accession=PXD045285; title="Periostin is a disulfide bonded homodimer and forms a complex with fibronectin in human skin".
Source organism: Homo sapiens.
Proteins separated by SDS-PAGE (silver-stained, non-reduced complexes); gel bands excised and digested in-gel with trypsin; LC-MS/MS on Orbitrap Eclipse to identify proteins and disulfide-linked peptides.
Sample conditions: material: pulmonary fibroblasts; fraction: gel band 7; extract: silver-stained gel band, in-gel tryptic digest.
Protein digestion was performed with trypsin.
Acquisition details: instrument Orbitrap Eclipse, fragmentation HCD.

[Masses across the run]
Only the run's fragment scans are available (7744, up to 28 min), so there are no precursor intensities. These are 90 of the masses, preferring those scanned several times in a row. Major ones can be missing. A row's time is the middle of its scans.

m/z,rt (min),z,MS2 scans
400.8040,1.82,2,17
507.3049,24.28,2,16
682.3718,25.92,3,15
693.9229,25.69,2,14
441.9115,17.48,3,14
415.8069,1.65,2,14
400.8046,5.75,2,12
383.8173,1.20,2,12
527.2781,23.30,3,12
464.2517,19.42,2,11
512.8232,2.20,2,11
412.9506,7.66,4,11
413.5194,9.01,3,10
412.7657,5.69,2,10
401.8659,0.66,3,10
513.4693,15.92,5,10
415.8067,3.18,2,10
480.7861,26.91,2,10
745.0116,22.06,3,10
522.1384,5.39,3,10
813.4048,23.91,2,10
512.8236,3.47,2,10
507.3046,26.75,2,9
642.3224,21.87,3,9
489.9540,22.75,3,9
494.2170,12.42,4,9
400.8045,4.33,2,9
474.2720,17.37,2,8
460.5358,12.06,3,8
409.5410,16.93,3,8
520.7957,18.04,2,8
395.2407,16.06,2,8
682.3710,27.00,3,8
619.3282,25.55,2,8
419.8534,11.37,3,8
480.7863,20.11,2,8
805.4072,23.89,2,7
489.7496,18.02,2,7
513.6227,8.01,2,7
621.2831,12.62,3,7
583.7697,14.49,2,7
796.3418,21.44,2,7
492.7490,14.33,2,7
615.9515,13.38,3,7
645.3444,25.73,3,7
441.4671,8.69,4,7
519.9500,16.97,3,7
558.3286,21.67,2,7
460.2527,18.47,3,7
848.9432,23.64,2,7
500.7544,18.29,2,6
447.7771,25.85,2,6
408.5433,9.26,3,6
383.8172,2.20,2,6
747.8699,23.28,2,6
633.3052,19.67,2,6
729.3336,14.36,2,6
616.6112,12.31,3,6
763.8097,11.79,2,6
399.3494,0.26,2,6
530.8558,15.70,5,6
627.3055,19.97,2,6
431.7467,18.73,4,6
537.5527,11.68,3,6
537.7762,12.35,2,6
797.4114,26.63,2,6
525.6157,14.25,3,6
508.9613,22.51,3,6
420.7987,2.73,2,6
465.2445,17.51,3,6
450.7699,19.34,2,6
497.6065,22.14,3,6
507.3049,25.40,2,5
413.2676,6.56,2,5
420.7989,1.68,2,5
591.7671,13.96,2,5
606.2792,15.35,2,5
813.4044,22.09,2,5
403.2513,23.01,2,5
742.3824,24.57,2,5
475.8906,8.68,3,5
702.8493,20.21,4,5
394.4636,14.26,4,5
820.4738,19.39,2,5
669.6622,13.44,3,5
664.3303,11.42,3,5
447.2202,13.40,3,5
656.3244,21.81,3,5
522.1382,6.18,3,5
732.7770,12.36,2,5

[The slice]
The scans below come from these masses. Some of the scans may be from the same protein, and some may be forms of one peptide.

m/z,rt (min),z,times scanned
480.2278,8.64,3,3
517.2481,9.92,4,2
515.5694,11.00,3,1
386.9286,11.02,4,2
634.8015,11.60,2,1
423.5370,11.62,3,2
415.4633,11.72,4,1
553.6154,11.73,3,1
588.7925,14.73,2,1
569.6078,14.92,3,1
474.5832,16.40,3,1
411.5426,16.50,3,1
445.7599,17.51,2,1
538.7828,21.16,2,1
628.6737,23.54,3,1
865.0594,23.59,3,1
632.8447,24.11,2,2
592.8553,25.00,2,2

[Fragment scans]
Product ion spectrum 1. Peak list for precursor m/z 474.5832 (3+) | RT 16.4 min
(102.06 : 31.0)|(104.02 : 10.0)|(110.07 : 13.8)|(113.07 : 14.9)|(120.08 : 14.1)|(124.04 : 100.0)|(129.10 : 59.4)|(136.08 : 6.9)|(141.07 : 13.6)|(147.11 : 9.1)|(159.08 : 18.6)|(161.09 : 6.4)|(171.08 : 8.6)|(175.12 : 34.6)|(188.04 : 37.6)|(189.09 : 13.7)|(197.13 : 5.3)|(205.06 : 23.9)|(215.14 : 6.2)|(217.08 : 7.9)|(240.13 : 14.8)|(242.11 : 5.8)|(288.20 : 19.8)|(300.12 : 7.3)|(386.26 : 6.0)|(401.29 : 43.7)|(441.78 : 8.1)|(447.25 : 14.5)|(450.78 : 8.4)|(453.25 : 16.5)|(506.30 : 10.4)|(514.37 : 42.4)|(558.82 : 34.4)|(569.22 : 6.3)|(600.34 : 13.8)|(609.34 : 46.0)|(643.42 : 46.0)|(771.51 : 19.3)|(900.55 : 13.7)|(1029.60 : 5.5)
Annotation: 175.12 (y1); 288.20 (y2); 401.29 (y3); 514.37 (y4); 643.42 (y5); 771.51 (y6); 386.26 (y6^2); 900.55 (y7); 450.78 (y7^2); 1029.60 (y8); 558.82 (y9^2); 609.34 (y10^2); 205.06 (b2); 441.78 (y7-18^2); 506.30 (y8-18^2); 600.34 (y10-18^2); 141.07 (b2-64); 242.11 (b3-64); 453.25 (parent-64^3); 161.09 (internal TS-28); 171.08 (internal TS-18); 189.09 (internal TS); 217.08 (internal SE); 102.06 (immonium E)
Top candidate: GM[Oxidation]TSEEKEILIR (99%)

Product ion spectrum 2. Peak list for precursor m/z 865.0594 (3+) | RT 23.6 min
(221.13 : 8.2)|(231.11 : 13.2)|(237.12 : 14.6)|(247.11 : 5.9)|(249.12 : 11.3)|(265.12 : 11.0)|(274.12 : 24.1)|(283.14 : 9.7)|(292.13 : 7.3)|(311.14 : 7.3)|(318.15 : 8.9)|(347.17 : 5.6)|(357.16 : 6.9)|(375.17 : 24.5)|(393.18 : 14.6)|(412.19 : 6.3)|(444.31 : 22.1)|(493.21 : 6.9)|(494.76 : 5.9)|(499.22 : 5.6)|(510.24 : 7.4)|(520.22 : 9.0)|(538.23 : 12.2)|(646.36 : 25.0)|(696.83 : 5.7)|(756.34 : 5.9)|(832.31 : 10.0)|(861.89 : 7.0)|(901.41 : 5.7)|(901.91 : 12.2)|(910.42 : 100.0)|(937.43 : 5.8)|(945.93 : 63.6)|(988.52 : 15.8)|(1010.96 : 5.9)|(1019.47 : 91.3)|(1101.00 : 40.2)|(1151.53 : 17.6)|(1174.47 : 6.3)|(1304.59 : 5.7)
Annotation: 444.31 (y3); 646.36 (y5); 988.52 (y8); 494.76 (y8^2); 696.83 (y11^2); 861.89 (y14^2); 910.42 (y15^2); 945.93 (y16^2); 1019.47 (y17^2); 1101.00 (y18^2); 1151.53 (y19^2); 292.13 (b3); 393.18 (b4); 1304.59 (y10-17); 901.41 (y15-18^2); 901.91 (y15-17^2); 937.43 (y16-17^2); 1010.96 (y17-17^2); 274.12 (b3-18); 375.17 (b4-18); 538.23 (b5-18); 756.34 (b7-18); 221.13 (internal FT-28); 231.11 (internal FT-18); 237.12 (internal TY-28); 247.11 (internal TY-18); 249.12 (internal FT); 265.12 (internal TY); 283.14 (internal YF-28); 311.14 (internal YF); 412.19 (internal FTY); 499.22 (internal PSNEA)
Top candidate: GSFTYFAPSNEAW[Dioxidation]DNLDSDIRR (40%)

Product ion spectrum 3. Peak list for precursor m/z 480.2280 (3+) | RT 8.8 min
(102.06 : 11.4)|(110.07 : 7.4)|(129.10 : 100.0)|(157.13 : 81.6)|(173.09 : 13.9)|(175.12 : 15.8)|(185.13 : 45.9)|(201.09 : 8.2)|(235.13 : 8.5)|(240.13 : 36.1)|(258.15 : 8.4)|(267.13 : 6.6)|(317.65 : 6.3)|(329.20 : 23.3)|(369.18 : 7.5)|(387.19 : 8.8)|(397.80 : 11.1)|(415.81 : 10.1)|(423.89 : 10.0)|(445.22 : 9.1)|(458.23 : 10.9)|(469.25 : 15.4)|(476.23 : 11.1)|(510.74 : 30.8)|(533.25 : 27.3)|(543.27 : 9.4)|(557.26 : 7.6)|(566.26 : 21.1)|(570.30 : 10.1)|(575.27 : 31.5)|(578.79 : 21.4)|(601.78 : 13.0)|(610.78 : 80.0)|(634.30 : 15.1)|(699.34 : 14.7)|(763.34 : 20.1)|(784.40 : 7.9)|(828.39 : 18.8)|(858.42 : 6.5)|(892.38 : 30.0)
Annotation: none made
Top candidate: unknown

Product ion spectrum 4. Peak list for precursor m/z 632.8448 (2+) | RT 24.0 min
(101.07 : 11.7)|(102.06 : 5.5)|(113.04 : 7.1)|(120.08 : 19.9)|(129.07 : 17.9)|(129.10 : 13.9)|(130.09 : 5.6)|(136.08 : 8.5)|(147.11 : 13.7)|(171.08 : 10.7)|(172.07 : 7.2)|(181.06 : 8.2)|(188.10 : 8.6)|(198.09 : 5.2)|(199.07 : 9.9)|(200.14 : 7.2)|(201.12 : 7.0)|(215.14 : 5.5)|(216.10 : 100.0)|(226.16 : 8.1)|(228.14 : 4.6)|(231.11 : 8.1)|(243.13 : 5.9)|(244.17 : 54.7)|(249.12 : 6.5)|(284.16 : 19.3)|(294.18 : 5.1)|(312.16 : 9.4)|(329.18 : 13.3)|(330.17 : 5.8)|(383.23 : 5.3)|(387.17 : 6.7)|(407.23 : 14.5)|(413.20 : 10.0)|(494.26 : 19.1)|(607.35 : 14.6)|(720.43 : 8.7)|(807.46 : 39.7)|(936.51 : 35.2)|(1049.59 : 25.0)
Annotation: 147.11 (y1); 244.17 (y2); 407.23 (y3); 494.26 (y4); 607.35 (y5); 720.43 (y6); 807.46 (y7); 936.51 (y8); 1049.59 (y9); 216.10 (b2); 329.18 (b3); 129.10 (y1-18); 130.09 (y1-17); 226.16 (y2-18); 198.09 (b2-18); 199.07 (b2-17); 312.16 (b3-17); 188.10 (a2); 200.14 (internal NL-28); 201.12 (internal SI); 215.14 (internal LE-28); 228.14 (internal NL); 243.13 (internal LE); 330.17 (internal LES); 102.06 (immonium E); 136.08 (immonium Y)
Top candidate: TNLESILSYPK (99%)

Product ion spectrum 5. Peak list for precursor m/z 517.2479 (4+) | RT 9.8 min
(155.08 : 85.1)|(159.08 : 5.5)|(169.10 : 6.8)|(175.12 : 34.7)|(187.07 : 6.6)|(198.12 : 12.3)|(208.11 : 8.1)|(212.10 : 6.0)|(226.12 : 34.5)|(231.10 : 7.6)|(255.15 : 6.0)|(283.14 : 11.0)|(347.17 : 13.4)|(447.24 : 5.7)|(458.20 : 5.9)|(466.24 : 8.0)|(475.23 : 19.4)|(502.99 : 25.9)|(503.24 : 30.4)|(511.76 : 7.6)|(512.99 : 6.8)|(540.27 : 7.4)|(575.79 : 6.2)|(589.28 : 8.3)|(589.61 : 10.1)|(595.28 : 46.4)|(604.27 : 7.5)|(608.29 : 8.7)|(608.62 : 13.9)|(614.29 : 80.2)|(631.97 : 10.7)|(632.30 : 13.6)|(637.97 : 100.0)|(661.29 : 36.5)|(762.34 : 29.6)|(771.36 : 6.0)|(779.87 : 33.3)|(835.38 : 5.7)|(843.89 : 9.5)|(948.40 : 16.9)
Annotation: 175.12 (y1); 347.17 (y3); 475.23 (y4); 604.27 (y5); 661.29 (y6); 762.34 (y7); 948.40 (y9); 779.87 (y15^2); 843.89 (y16^2); 595.28 (y17^3); 614.29 (y18^3); 637.97 (y19^3); 502.99 (y20^4); 155.08 (b2); 226.12 (b3); 283.14 (b4); 458.20 (y4-17); 771.36 (y15-17^2); 835.38 (y16-17^2); 208.11 (b3-18); 198.12 (a3); 255.15 (a4); 512.99 (parent-17^4); 159.08 (internal TG); 169.10 (internal PA); 187.07 (internal GE); 231.10 (internal ET); 503.24 (y20^4 13C)
Top candidate: GPAGPQGPRGDKGETGEQGDR (99%)

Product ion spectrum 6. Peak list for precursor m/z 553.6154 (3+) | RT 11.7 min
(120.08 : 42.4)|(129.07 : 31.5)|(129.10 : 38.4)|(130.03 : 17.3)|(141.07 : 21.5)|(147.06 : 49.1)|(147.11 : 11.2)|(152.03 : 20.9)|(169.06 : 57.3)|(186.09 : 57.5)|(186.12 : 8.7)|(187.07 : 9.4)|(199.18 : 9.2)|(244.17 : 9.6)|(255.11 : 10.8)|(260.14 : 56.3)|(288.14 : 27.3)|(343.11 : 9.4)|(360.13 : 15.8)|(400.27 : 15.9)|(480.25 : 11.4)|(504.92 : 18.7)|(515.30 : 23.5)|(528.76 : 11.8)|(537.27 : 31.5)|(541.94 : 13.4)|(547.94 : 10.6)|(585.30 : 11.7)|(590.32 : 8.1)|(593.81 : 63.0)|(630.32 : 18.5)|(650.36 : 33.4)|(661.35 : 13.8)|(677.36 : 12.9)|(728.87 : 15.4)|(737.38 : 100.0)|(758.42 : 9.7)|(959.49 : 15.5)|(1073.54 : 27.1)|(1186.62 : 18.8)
Annotation: 147.11 (y1); 244.17 (y2); 400.27 (y3); 515.30 (y4); 630.32 (y5); 758.42 (y6); 959.49 (y8); 480.25 (y8^2); 1073.54 (y9); 537.27 (y9^2); 1186.62 (y10); 593.81 (y10^2); 650.36 (y11^2); 737.38 (y12^2); 186.09 (b2); 360.13 (b3); 129.10 (y1-18); 528.76 (y9-17^2); 585.30 (y10-17^2); 728.87 (y12-17^2); 169.06 (b2-17); 343.11 (b3-17); 547.94 (parent-17^3); 260.14 (internal C[Propionamide]I-28); 288.14 (internal C[Propionamide]I)
Top candidate: GQC[Propionamide]IINSNKDDRPK (90%)

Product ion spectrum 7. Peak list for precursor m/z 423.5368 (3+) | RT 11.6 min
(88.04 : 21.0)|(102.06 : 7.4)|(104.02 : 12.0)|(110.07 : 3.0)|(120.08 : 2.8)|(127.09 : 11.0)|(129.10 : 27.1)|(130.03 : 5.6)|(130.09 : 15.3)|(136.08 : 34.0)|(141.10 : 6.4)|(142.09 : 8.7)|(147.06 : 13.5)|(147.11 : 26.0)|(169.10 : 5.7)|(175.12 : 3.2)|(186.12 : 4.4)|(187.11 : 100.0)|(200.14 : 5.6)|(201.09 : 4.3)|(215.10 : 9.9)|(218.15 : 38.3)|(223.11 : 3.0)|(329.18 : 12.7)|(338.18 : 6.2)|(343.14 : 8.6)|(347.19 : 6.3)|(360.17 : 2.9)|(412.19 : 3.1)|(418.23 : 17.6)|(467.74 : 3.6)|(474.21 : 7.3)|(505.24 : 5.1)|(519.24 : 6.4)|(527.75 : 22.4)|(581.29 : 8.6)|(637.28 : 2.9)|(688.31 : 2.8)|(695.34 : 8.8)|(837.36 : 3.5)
Annotation: 147.11 (y1); 218.15 (y2); 347.19 (y3); 527.75 (y8^2); 215.10 (b2); 129.10 (y1-18); 130.09 (y1-17); 200.14 (y2-18); 329.18 (y3-18); 519.24 (y8-17^2); 88.04 (a1); 187.11 (a2); 201.09 (internal EA); 102.06 (immonium E); 136.08 (immonium Y)
Top candidate: DVC[Propionamide]KNYQEAK (35%)

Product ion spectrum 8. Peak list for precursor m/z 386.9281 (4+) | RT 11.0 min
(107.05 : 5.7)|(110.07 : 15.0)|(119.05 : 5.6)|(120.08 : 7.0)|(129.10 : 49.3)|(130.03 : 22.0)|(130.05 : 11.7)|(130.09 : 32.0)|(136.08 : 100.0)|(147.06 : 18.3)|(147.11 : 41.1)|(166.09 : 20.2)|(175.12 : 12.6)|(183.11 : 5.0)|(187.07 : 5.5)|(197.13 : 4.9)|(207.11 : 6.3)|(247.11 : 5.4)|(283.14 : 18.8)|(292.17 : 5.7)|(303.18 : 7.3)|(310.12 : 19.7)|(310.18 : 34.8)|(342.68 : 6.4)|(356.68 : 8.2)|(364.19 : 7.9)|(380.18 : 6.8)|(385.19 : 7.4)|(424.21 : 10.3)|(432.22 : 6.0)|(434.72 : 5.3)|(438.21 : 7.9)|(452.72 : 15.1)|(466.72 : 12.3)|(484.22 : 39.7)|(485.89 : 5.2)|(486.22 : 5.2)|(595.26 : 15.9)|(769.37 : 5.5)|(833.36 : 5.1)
Annotation: 147.11 (y1); 310.18 (y2); 484.22 (y3); 247.11 (b2); 356.68 (b6^2); 438.21 (b7^2); 466.72 (b8^2); 129.10 (y1-18); 130.09 (y1-17); 292.17 (y2-18); 595.26 (y4-18); 183.11 (b2-64); 187.07 (internal GE); 110.07 (immonium H); 136.08 (immonium Y)
Top candidate: VM[Oxidation]KHEAYGEC[Propionamide]YK (90%)

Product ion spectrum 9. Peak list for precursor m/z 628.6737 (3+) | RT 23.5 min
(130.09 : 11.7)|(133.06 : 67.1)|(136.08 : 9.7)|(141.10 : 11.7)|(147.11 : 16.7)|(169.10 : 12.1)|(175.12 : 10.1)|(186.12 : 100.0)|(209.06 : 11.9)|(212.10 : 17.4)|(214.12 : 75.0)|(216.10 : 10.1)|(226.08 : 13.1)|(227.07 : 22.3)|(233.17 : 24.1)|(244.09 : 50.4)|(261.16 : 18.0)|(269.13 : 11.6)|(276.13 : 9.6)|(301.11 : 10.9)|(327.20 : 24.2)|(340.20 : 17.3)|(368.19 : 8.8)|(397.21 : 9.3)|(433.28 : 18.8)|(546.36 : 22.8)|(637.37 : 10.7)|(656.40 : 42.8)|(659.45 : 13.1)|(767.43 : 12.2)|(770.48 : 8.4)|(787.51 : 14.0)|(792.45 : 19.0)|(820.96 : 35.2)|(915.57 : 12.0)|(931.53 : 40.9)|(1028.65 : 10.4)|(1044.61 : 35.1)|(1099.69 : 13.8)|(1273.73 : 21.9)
Annotation: 147.11 (y1); 433.28 (y4); 546.36 (y5); 659.45 (y6); 787.51 (y7); 915.57 (y8); 1028.65 (y9); 1099.69 (y10); 1273.73 (y11); 637.37 (y11^2); 792.45 (y14^2); 820.96 (y15^2); 244.09 (b2); 301.11 (b3); 130.09 (y1-17); 770.48 (y7-17); 226.08 (b2-18); 227.07 (b2-17); 216.10 (a2); 269.13 (internal GPN); 368.19 (internal GPNV)
Top candidate: DQGPNVC[Propionamide]ALQQILGTKK (90%)

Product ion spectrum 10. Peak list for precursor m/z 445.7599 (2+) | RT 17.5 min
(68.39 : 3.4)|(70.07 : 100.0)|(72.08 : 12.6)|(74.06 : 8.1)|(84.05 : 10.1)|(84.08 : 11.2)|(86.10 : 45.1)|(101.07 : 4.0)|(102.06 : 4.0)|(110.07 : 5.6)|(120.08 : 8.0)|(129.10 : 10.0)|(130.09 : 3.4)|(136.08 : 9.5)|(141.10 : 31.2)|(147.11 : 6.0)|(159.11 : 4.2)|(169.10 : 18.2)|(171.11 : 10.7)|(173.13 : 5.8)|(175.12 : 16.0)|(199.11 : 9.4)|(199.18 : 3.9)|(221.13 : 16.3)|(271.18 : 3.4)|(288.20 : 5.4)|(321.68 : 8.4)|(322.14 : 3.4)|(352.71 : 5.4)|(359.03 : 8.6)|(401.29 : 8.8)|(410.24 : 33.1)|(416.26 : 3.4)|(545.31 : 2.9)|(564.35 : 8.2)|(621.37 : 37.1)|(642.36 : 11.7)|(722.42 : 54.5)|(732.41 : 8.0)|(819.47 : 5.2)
Annotation: 175.12 (y1); 288.20 (y2); 401.29 (y3); 564.35 (y4); 621.37 (y5); 722.42 (y6); 819.47 (y7); 410.24 (y7^2); 169.10 (b2); 271.18 (y2-17); 352.71 (y6-18^2); 141.10 (a2); 171.11 (internal PT-28); 199.11 (internal PT); 322.14 (internal TGY); 70.07 (immonium P); 74.06 (immonium T); 86.10 (immonium L/I); 136.08 (immonium Y)
Top candidate: APTGYIIR (99%)

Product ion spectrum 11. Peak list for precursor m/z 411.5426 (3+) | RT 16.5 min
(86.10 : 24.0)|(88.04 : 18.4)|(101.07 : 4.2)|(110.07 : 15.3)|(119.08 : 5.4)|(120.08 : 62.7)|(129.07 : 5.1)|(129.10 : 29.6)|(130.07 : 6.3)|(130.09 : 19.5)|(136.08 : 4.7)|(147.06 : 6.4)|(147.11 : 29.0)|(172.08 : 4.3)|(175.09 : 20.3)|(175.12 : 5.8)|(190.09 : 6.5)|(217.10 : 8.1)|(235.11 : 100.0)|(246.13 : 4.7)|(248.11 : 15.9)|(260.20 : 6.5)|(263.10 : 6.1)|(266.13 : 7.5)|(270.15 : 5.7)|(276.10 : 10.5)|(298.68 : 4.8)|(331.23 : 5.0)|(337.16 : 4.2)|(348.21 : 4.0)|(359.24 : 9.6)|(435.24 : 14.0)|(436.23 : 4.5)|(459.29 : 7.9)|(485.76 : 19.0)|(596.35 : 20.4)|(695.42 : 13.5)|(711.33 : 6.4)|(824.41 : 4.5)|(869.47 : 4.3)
Annotation: 147.11 (y1); 260.20 (y2); 331.23 (y3); 459.29 (y4); 596.35 (y5); 298.68 (y5^2); 695.42 (y6); 348.21 (y6^2); 869.47 (y7); 435.24 (y7^2); 485.76 (y8^2); 263.10 (b2); 129.10 (y1-18); 130.09 (y1-17); 88.04 (a1); 235.11 (a2); 248.11 (internal TC[Propionamide]-28); 266.13 (internal HQ); 276.10 (internal TC[Propionamide]); 337.16 (internal HQA); 436.23 (internal VHQA); 86.10 (immonium L/I); 101.07 (immonium Q); 110.07 (immonium H); 120.08 (immonium F)
Top candidate: DFTC[Propionamide]VHQALK (90%)

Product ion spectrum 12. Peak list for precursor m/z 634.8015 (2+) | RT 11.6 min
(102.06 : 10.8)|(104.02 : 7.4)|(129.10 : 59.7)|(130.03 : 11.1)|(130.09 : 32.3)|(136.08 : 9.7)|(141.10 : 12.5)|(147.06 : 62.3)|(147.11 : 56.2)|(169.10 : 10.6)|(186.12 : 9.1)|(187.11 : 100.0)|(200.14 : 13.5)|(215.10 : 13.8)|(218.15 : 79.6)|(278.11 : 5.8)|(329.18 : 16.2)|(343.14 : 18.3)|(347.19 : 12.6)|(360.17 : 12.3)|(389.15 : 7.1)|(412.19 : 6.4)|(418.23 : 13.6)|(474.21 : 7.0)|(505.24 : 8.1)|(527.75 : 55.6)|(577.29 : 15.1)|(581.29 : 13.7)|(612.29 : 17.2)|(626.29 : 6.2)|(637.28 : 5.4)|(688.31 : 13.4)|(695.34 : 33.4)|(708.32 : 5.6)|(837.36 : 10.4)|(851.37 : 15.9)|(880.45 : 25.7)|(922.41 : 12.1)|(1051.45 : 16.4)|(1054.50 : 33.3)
Annotation: 147.11 (y1); 218.15 (y2); 347.19 (y3); 880.45 (y7); 1054.50 (y8); 527.75 (y8^2); 577.29 (y9^2); 215.10 (b2); 389.15 (b3); 922.41 (b7); 1051.45 (b8); 129.10 (y1-18); 130.09 (y1-17); 200.14 (y2-18); 329.18 (y3-18); 187.11 (a2); 626.29 (parent-17^2); 278.11 (internal NY); 102.06 (immonium E); 136.08 (immonium Y)
Top candidate: DVC[Propionamide]KNYQEAK (90%)

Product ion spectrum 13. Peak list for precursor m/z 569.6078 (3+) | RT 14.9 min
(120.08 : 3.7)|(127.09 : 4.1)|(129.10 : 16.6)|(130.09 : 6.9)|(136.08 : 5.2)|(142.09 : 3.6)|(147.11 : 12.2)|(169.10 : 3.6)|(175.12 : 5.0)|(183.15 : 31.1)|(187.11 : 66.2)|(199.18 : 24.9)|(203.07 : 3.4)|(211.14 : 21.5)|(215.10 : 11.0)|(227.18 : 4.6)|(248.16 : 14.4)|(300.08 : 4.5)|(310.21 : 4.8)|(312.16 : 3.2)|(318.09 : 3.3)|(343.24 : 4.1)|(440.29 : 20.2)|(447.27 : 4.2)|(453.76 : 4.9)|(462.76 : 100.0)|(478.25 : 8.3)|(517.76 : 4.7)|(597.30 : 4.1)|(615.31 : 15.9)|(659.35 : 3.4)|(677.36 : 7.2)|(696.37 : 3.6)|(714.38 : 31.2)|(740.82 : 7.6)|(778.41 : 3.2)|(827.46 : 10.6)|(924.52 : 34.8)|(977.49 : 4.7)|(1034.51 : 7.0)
Annotation: 147.11 (y1); 343.24 (y3); 440.29 (y4); 977.49 (y8); 1034.51 (y9); 517.76 (y9^2); 740.82 (y13^2); 227.18 (b2); 129.10 (y1-18); 130.09 (y1-17); 199.18 (a2)
Top candidate: IIDSDEGPEC[Propionamide]HPPVK (35%)

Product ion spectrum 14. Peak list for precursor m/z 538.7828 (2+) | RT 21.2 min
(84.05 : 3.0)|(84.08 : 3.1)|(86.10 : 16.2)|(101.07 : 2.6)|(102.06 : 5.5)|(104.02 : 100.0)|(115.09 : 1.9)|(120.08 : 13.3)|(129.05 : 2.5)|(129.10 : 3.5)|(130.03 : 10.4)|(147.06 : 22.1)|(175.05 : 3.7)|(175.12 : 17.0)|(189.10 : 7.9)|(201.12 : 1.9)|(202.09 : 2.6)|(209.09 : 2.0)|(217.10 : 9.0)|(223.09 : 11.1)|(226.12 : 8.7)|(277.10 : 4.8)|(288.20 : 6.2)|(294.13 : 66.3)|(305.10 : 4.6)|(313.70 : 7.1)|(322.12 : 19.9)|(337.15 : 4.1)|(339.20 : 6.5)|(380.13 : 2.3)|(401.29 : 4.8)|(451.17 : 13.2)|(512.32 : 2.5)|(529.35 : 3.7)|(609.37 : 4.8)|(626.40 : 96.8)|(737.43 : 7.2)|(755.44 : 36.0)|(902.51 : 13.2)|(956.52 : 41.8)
Annotation: 175.12 (y1); 288.20 (y2); 401.29 (y3); 529.35 (y4); 626.40 (y5); 313.70 (y5^2); 755.44 (y6); 902.51 (y7); 322.12 (b2); 451.17 (b3); 512.32 (y4-17); 609.37 (y5-17); 737.43 (y6-18); 147.06 (a1); 294.13 (a2); 226.12 (internal PQ); 339.20 (internal PQL); 84.05 (immonium E-18); 86.10 (immonium L/I); 101.07 (immonium Q); 102.06 (immonium E); 120.08 (immonium F)
Top candidate: C[Propionamide]FEPQLLR (90%)

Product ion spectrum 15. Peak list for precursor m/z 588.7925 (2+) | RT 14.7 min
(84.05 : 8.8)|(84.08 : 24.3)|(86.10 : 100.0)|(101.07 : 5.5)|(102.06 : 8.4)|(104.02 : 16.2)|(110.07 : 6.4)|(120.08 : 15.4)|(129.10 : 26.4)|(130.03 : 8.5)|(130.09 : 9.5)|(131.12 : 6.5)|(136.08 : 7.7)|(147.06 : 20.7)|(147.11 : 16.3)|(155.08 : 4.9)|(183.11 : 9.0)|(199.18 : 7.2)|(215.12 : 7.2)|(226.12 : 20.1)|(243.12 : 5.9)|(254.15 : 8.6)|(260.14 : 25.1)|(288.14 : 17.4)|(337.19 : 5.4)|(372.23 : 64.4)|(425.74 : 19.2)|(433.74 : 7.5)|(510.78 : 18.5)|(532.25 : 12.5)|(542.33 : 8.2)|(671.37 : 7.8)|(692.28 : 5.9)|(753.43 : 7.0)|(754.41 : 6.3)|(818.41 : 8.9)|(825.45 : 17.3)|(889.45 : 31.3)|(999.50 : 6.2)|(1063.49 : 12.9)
Annotation: 147.11 (y1); 372.23 (y3); 542.33 (y5); 671.37 (y6); 818.41 (y7); 889.45 (y8); 1063.49 (y9); 532.25 (y9^2); 288.14 (b2); 692.28 (b6); 129.10 (y1-18); 130.09 (y1-17); 754.41 (y7-64); 825.45 (y8-64); 999.50 (y9-64); 260.14 (a2); 226.12 (internal PQ); 84.05 (immonium E-18); 84.08 (immonium K-17); 86.10 (immonium L/I); 101.07 (immonium Q); 102.06 (immonium E)
Top candidate: IC[Propionamide]AM[Oxidation]EGLPQK (90%)

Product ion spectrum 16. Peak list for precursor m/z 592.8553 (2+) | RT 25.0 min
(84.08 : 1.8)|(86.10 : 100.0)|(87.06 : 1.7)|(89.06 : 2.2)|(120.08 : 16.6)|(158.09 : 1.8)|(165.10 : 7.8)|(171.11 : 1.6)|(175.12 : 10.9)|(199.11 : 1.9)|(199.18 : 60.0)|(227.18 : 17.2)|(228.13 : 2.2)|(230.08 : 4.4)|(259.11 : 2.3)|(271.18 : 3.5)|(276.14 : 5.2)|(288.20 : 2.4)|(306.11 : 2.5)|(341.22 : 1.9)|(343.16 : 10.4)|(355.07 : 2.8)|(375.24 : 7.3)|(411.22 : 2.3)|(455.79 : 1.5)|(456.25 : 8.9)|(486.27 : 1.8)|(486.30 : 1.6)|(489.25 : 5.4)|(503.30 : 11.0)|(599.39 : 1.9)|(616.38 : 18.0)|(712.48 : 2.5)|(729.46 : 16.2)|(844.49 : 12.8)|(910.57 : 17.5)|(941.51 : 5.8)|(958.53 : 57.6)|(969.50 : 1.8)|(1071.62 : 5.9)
Annotation: 175.12 (y1); 288.20 (y2); 375.24 (y3); 503.30 (y4); 616.38 (y5); 729.46 (y6); 844.49 (y7); 958.53 (y8); 1071.62 (y9); 227.18 (b2); 341.22 (b3); 456.25 (b4); 158.09 (y1-17); 271.18 (y2-17); 486.27 (y4-17); 941.51 (y8-17); 199.18 (a2); 228.13 (internal IN); 230.08 (internal ND); 343.16 (internal IND); 86.10 (immonium L/I); 87.06 (immonium N)
Top candidate: IINDLLQSLR (99%)
Likely co-fragmented peptide: FQPTLLTLPR/2 at m/z 593.36, with 276.14 (b2); 486.30 (y4); 599.39 (y5); 712.48 (y6); 910.57 (y8)

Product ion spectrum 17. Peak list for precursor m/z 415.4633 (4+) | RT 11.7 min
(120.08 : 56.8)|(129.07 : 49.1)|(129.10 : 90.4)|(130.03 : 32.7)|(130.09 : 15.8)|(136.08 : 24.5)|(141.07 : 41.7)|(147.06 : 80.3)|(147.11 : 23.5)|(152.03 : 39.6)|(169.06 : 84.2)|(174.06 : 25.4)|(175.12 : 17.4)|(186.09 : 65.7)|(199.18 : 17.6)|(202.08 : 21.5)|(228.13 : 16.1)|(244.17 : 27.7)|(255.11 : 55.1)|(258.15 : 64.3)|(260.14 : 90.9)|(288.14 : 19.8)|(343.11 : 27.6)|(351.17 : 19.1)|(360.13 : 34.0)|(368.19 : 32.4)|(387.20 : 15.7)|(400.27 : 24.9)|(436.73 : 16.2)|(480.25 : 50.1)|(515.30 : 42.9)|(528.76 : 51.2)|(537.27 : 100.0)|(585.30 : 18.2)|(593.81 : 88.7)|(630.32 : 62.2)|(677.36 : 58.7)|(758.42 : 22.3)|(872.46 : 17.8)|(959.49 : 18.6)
The same neutral mass as scan 6, at another charge and at about the same time. Shared peaks include scan 6's y3, y4, y5, y6, y8, y8^2, y9^2 and y10^2.
Annotation: 147.11 (y1); 244.17 (y2); 400.27 (y3); 515.30 (y4); 258.15 (y4^2); 630.32 (y5); 758.42 (y6); 872.46 (y7); 436.73 (y7^2); 959.49 (y8); 480.25 (y8^2); 537.27 (y9^2); 593.81 (y10^2); 186.09 (b2); 360.13 (b3); 129.10 (y1-18); 130.09 (y1-17); 528.76 (y9-17^2); 585.30 (y10-17^2); 169.06 (b2-17); 343.11 (b3-17); 202.08 (internal NS); 228.13 (internal IN); 260.14 (internal C[Propionamide]I-28); 288.14 (internal C[Propionamide]I)
Top candidate: GQC[Propionamide]IINSNKDDRPK (90%)

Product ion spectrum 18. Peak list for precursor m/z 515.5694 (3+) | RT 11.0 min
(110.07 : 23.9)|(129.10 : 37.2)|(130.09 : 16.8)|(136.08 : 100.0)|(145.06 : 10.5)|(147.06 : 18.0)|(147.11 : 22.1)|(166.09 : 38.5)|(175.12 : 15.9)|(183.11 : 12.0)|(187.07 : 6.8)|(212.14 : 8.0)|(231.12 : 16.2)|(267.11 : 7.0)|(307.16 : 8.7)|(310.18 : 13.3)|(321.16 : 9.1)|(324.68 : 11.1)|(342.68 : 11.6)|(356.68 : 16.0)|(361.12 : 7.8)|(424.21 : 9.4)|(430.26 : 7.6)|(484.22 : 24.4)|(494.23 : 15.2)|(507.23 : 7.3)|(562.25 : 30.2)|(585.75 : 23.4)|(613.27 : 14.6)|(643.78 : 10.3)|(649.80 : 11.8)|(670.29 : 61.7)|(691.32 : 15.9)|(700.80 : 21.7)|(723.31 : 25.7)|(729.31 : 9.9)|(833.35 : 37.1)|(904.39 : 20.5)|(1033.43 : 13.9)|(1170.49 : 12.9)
Same neutral mass as scan 8, at another charge and at about the same time. Shared peaks include scan 8's b6^2, y1, y2 and y3.
Annotation: 147.11 (y1); 310.18 (y2); 484.22 (y3); 613.27 (y4); 670.29 (y5); 833.35 (y6); 904.39 (y7); 1033.43 (y8); 1170.49 (y9); 585.75 (y9^2); 649.80 (y10^2); 723.31 (y11^2); 321.16 (b5^2); 356.68 (b6^2); 129.10 (y1-18); 130.09 (y1-17); 691.32 (y11-64^2); 183.11 (b2-64); 187.07 (internal GE); 267.11 (internal HE); 361.12 (internal GEC[Propionamide]); 110.07 (immonium H); 136.08 (immonium Y)
Top candidate: VM[Oxidation]KHEAYGEC[Propionamide]YK (90%)

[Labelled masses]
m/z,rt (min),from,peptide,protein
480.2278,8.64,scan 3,not assigned,-
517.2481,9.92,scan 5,GPAGPQGPRGDKGETGEQGDR,COL1A1
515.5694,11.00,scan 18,VM[Oxidation]KHEAYGEC[Propionamide]YK,COL6A2
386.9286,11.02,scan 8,VM[Oxidation]KHEAYGEC[Propionamide]YK,COL6A2
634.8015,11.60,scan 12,DVC[Propionamide]KNYQEAK,"ALB of Bos taurus, a contaminant"
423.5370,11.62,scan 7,DVC[Propionamide]KNYQEAK (only a guess),"ALB of Bos taurus, a contaminant, if the peptide is right"
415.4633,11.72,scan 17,GQC[Propionamide]IINSNKDDRPK,AFM
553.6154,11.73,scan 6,GQC[Propionamide]IINSNKDDRPK,AFM
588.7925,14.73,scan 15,IC[Propionamide]AM[Oxidation]EGLPQK,AFM
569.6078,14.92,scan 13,IIDSDEGPEC[Propionamide]HPPVK (only a guess),"DSC1, a contaminant, if the peptide is right"
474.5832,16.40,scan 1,GM[Oxidation]TSEEKEILIR,POSTN
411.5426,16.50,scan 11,DFTC[Propionamide]VHQALK,SERPING1
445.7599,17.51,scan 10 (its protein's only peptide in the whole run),APTGYIIR,ZNF185 (rests on one peptide)
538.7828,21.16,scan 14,C[Propionamide]FEPQLLR,F12
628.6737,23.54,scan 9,DQGPNVC[Propionamide]ALQQILGTKK,POSTN
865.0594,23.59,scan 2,GSFTYFAPSNEAW[Dioxidation]DNLDSDIRR (only a guess),"POSTN, if the peptide is right"
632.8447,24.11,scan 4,TNLESILSYPK,SERPING1
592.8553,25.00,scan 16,IINDLLQSLR,KHSRP

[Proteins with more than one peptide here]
- Scans 1 and 9: 2 peptides of Periostin (POSTN, Q15063). These scans cover residues 38-54 and 543-554 of its 836 residues. Scan 2 may belong here too.
- Scans 4 and 11: 2 peptides of Plasma protease C1 inhibitor (SERPING1, P05155). These scans cover residues 191-211 of its 500 residues.
- Scans 6, 15 and 17: 2 peptides of Afamin (AFM, P43652). These scans cover residues 98-107 and 311-324 of its 599 residues.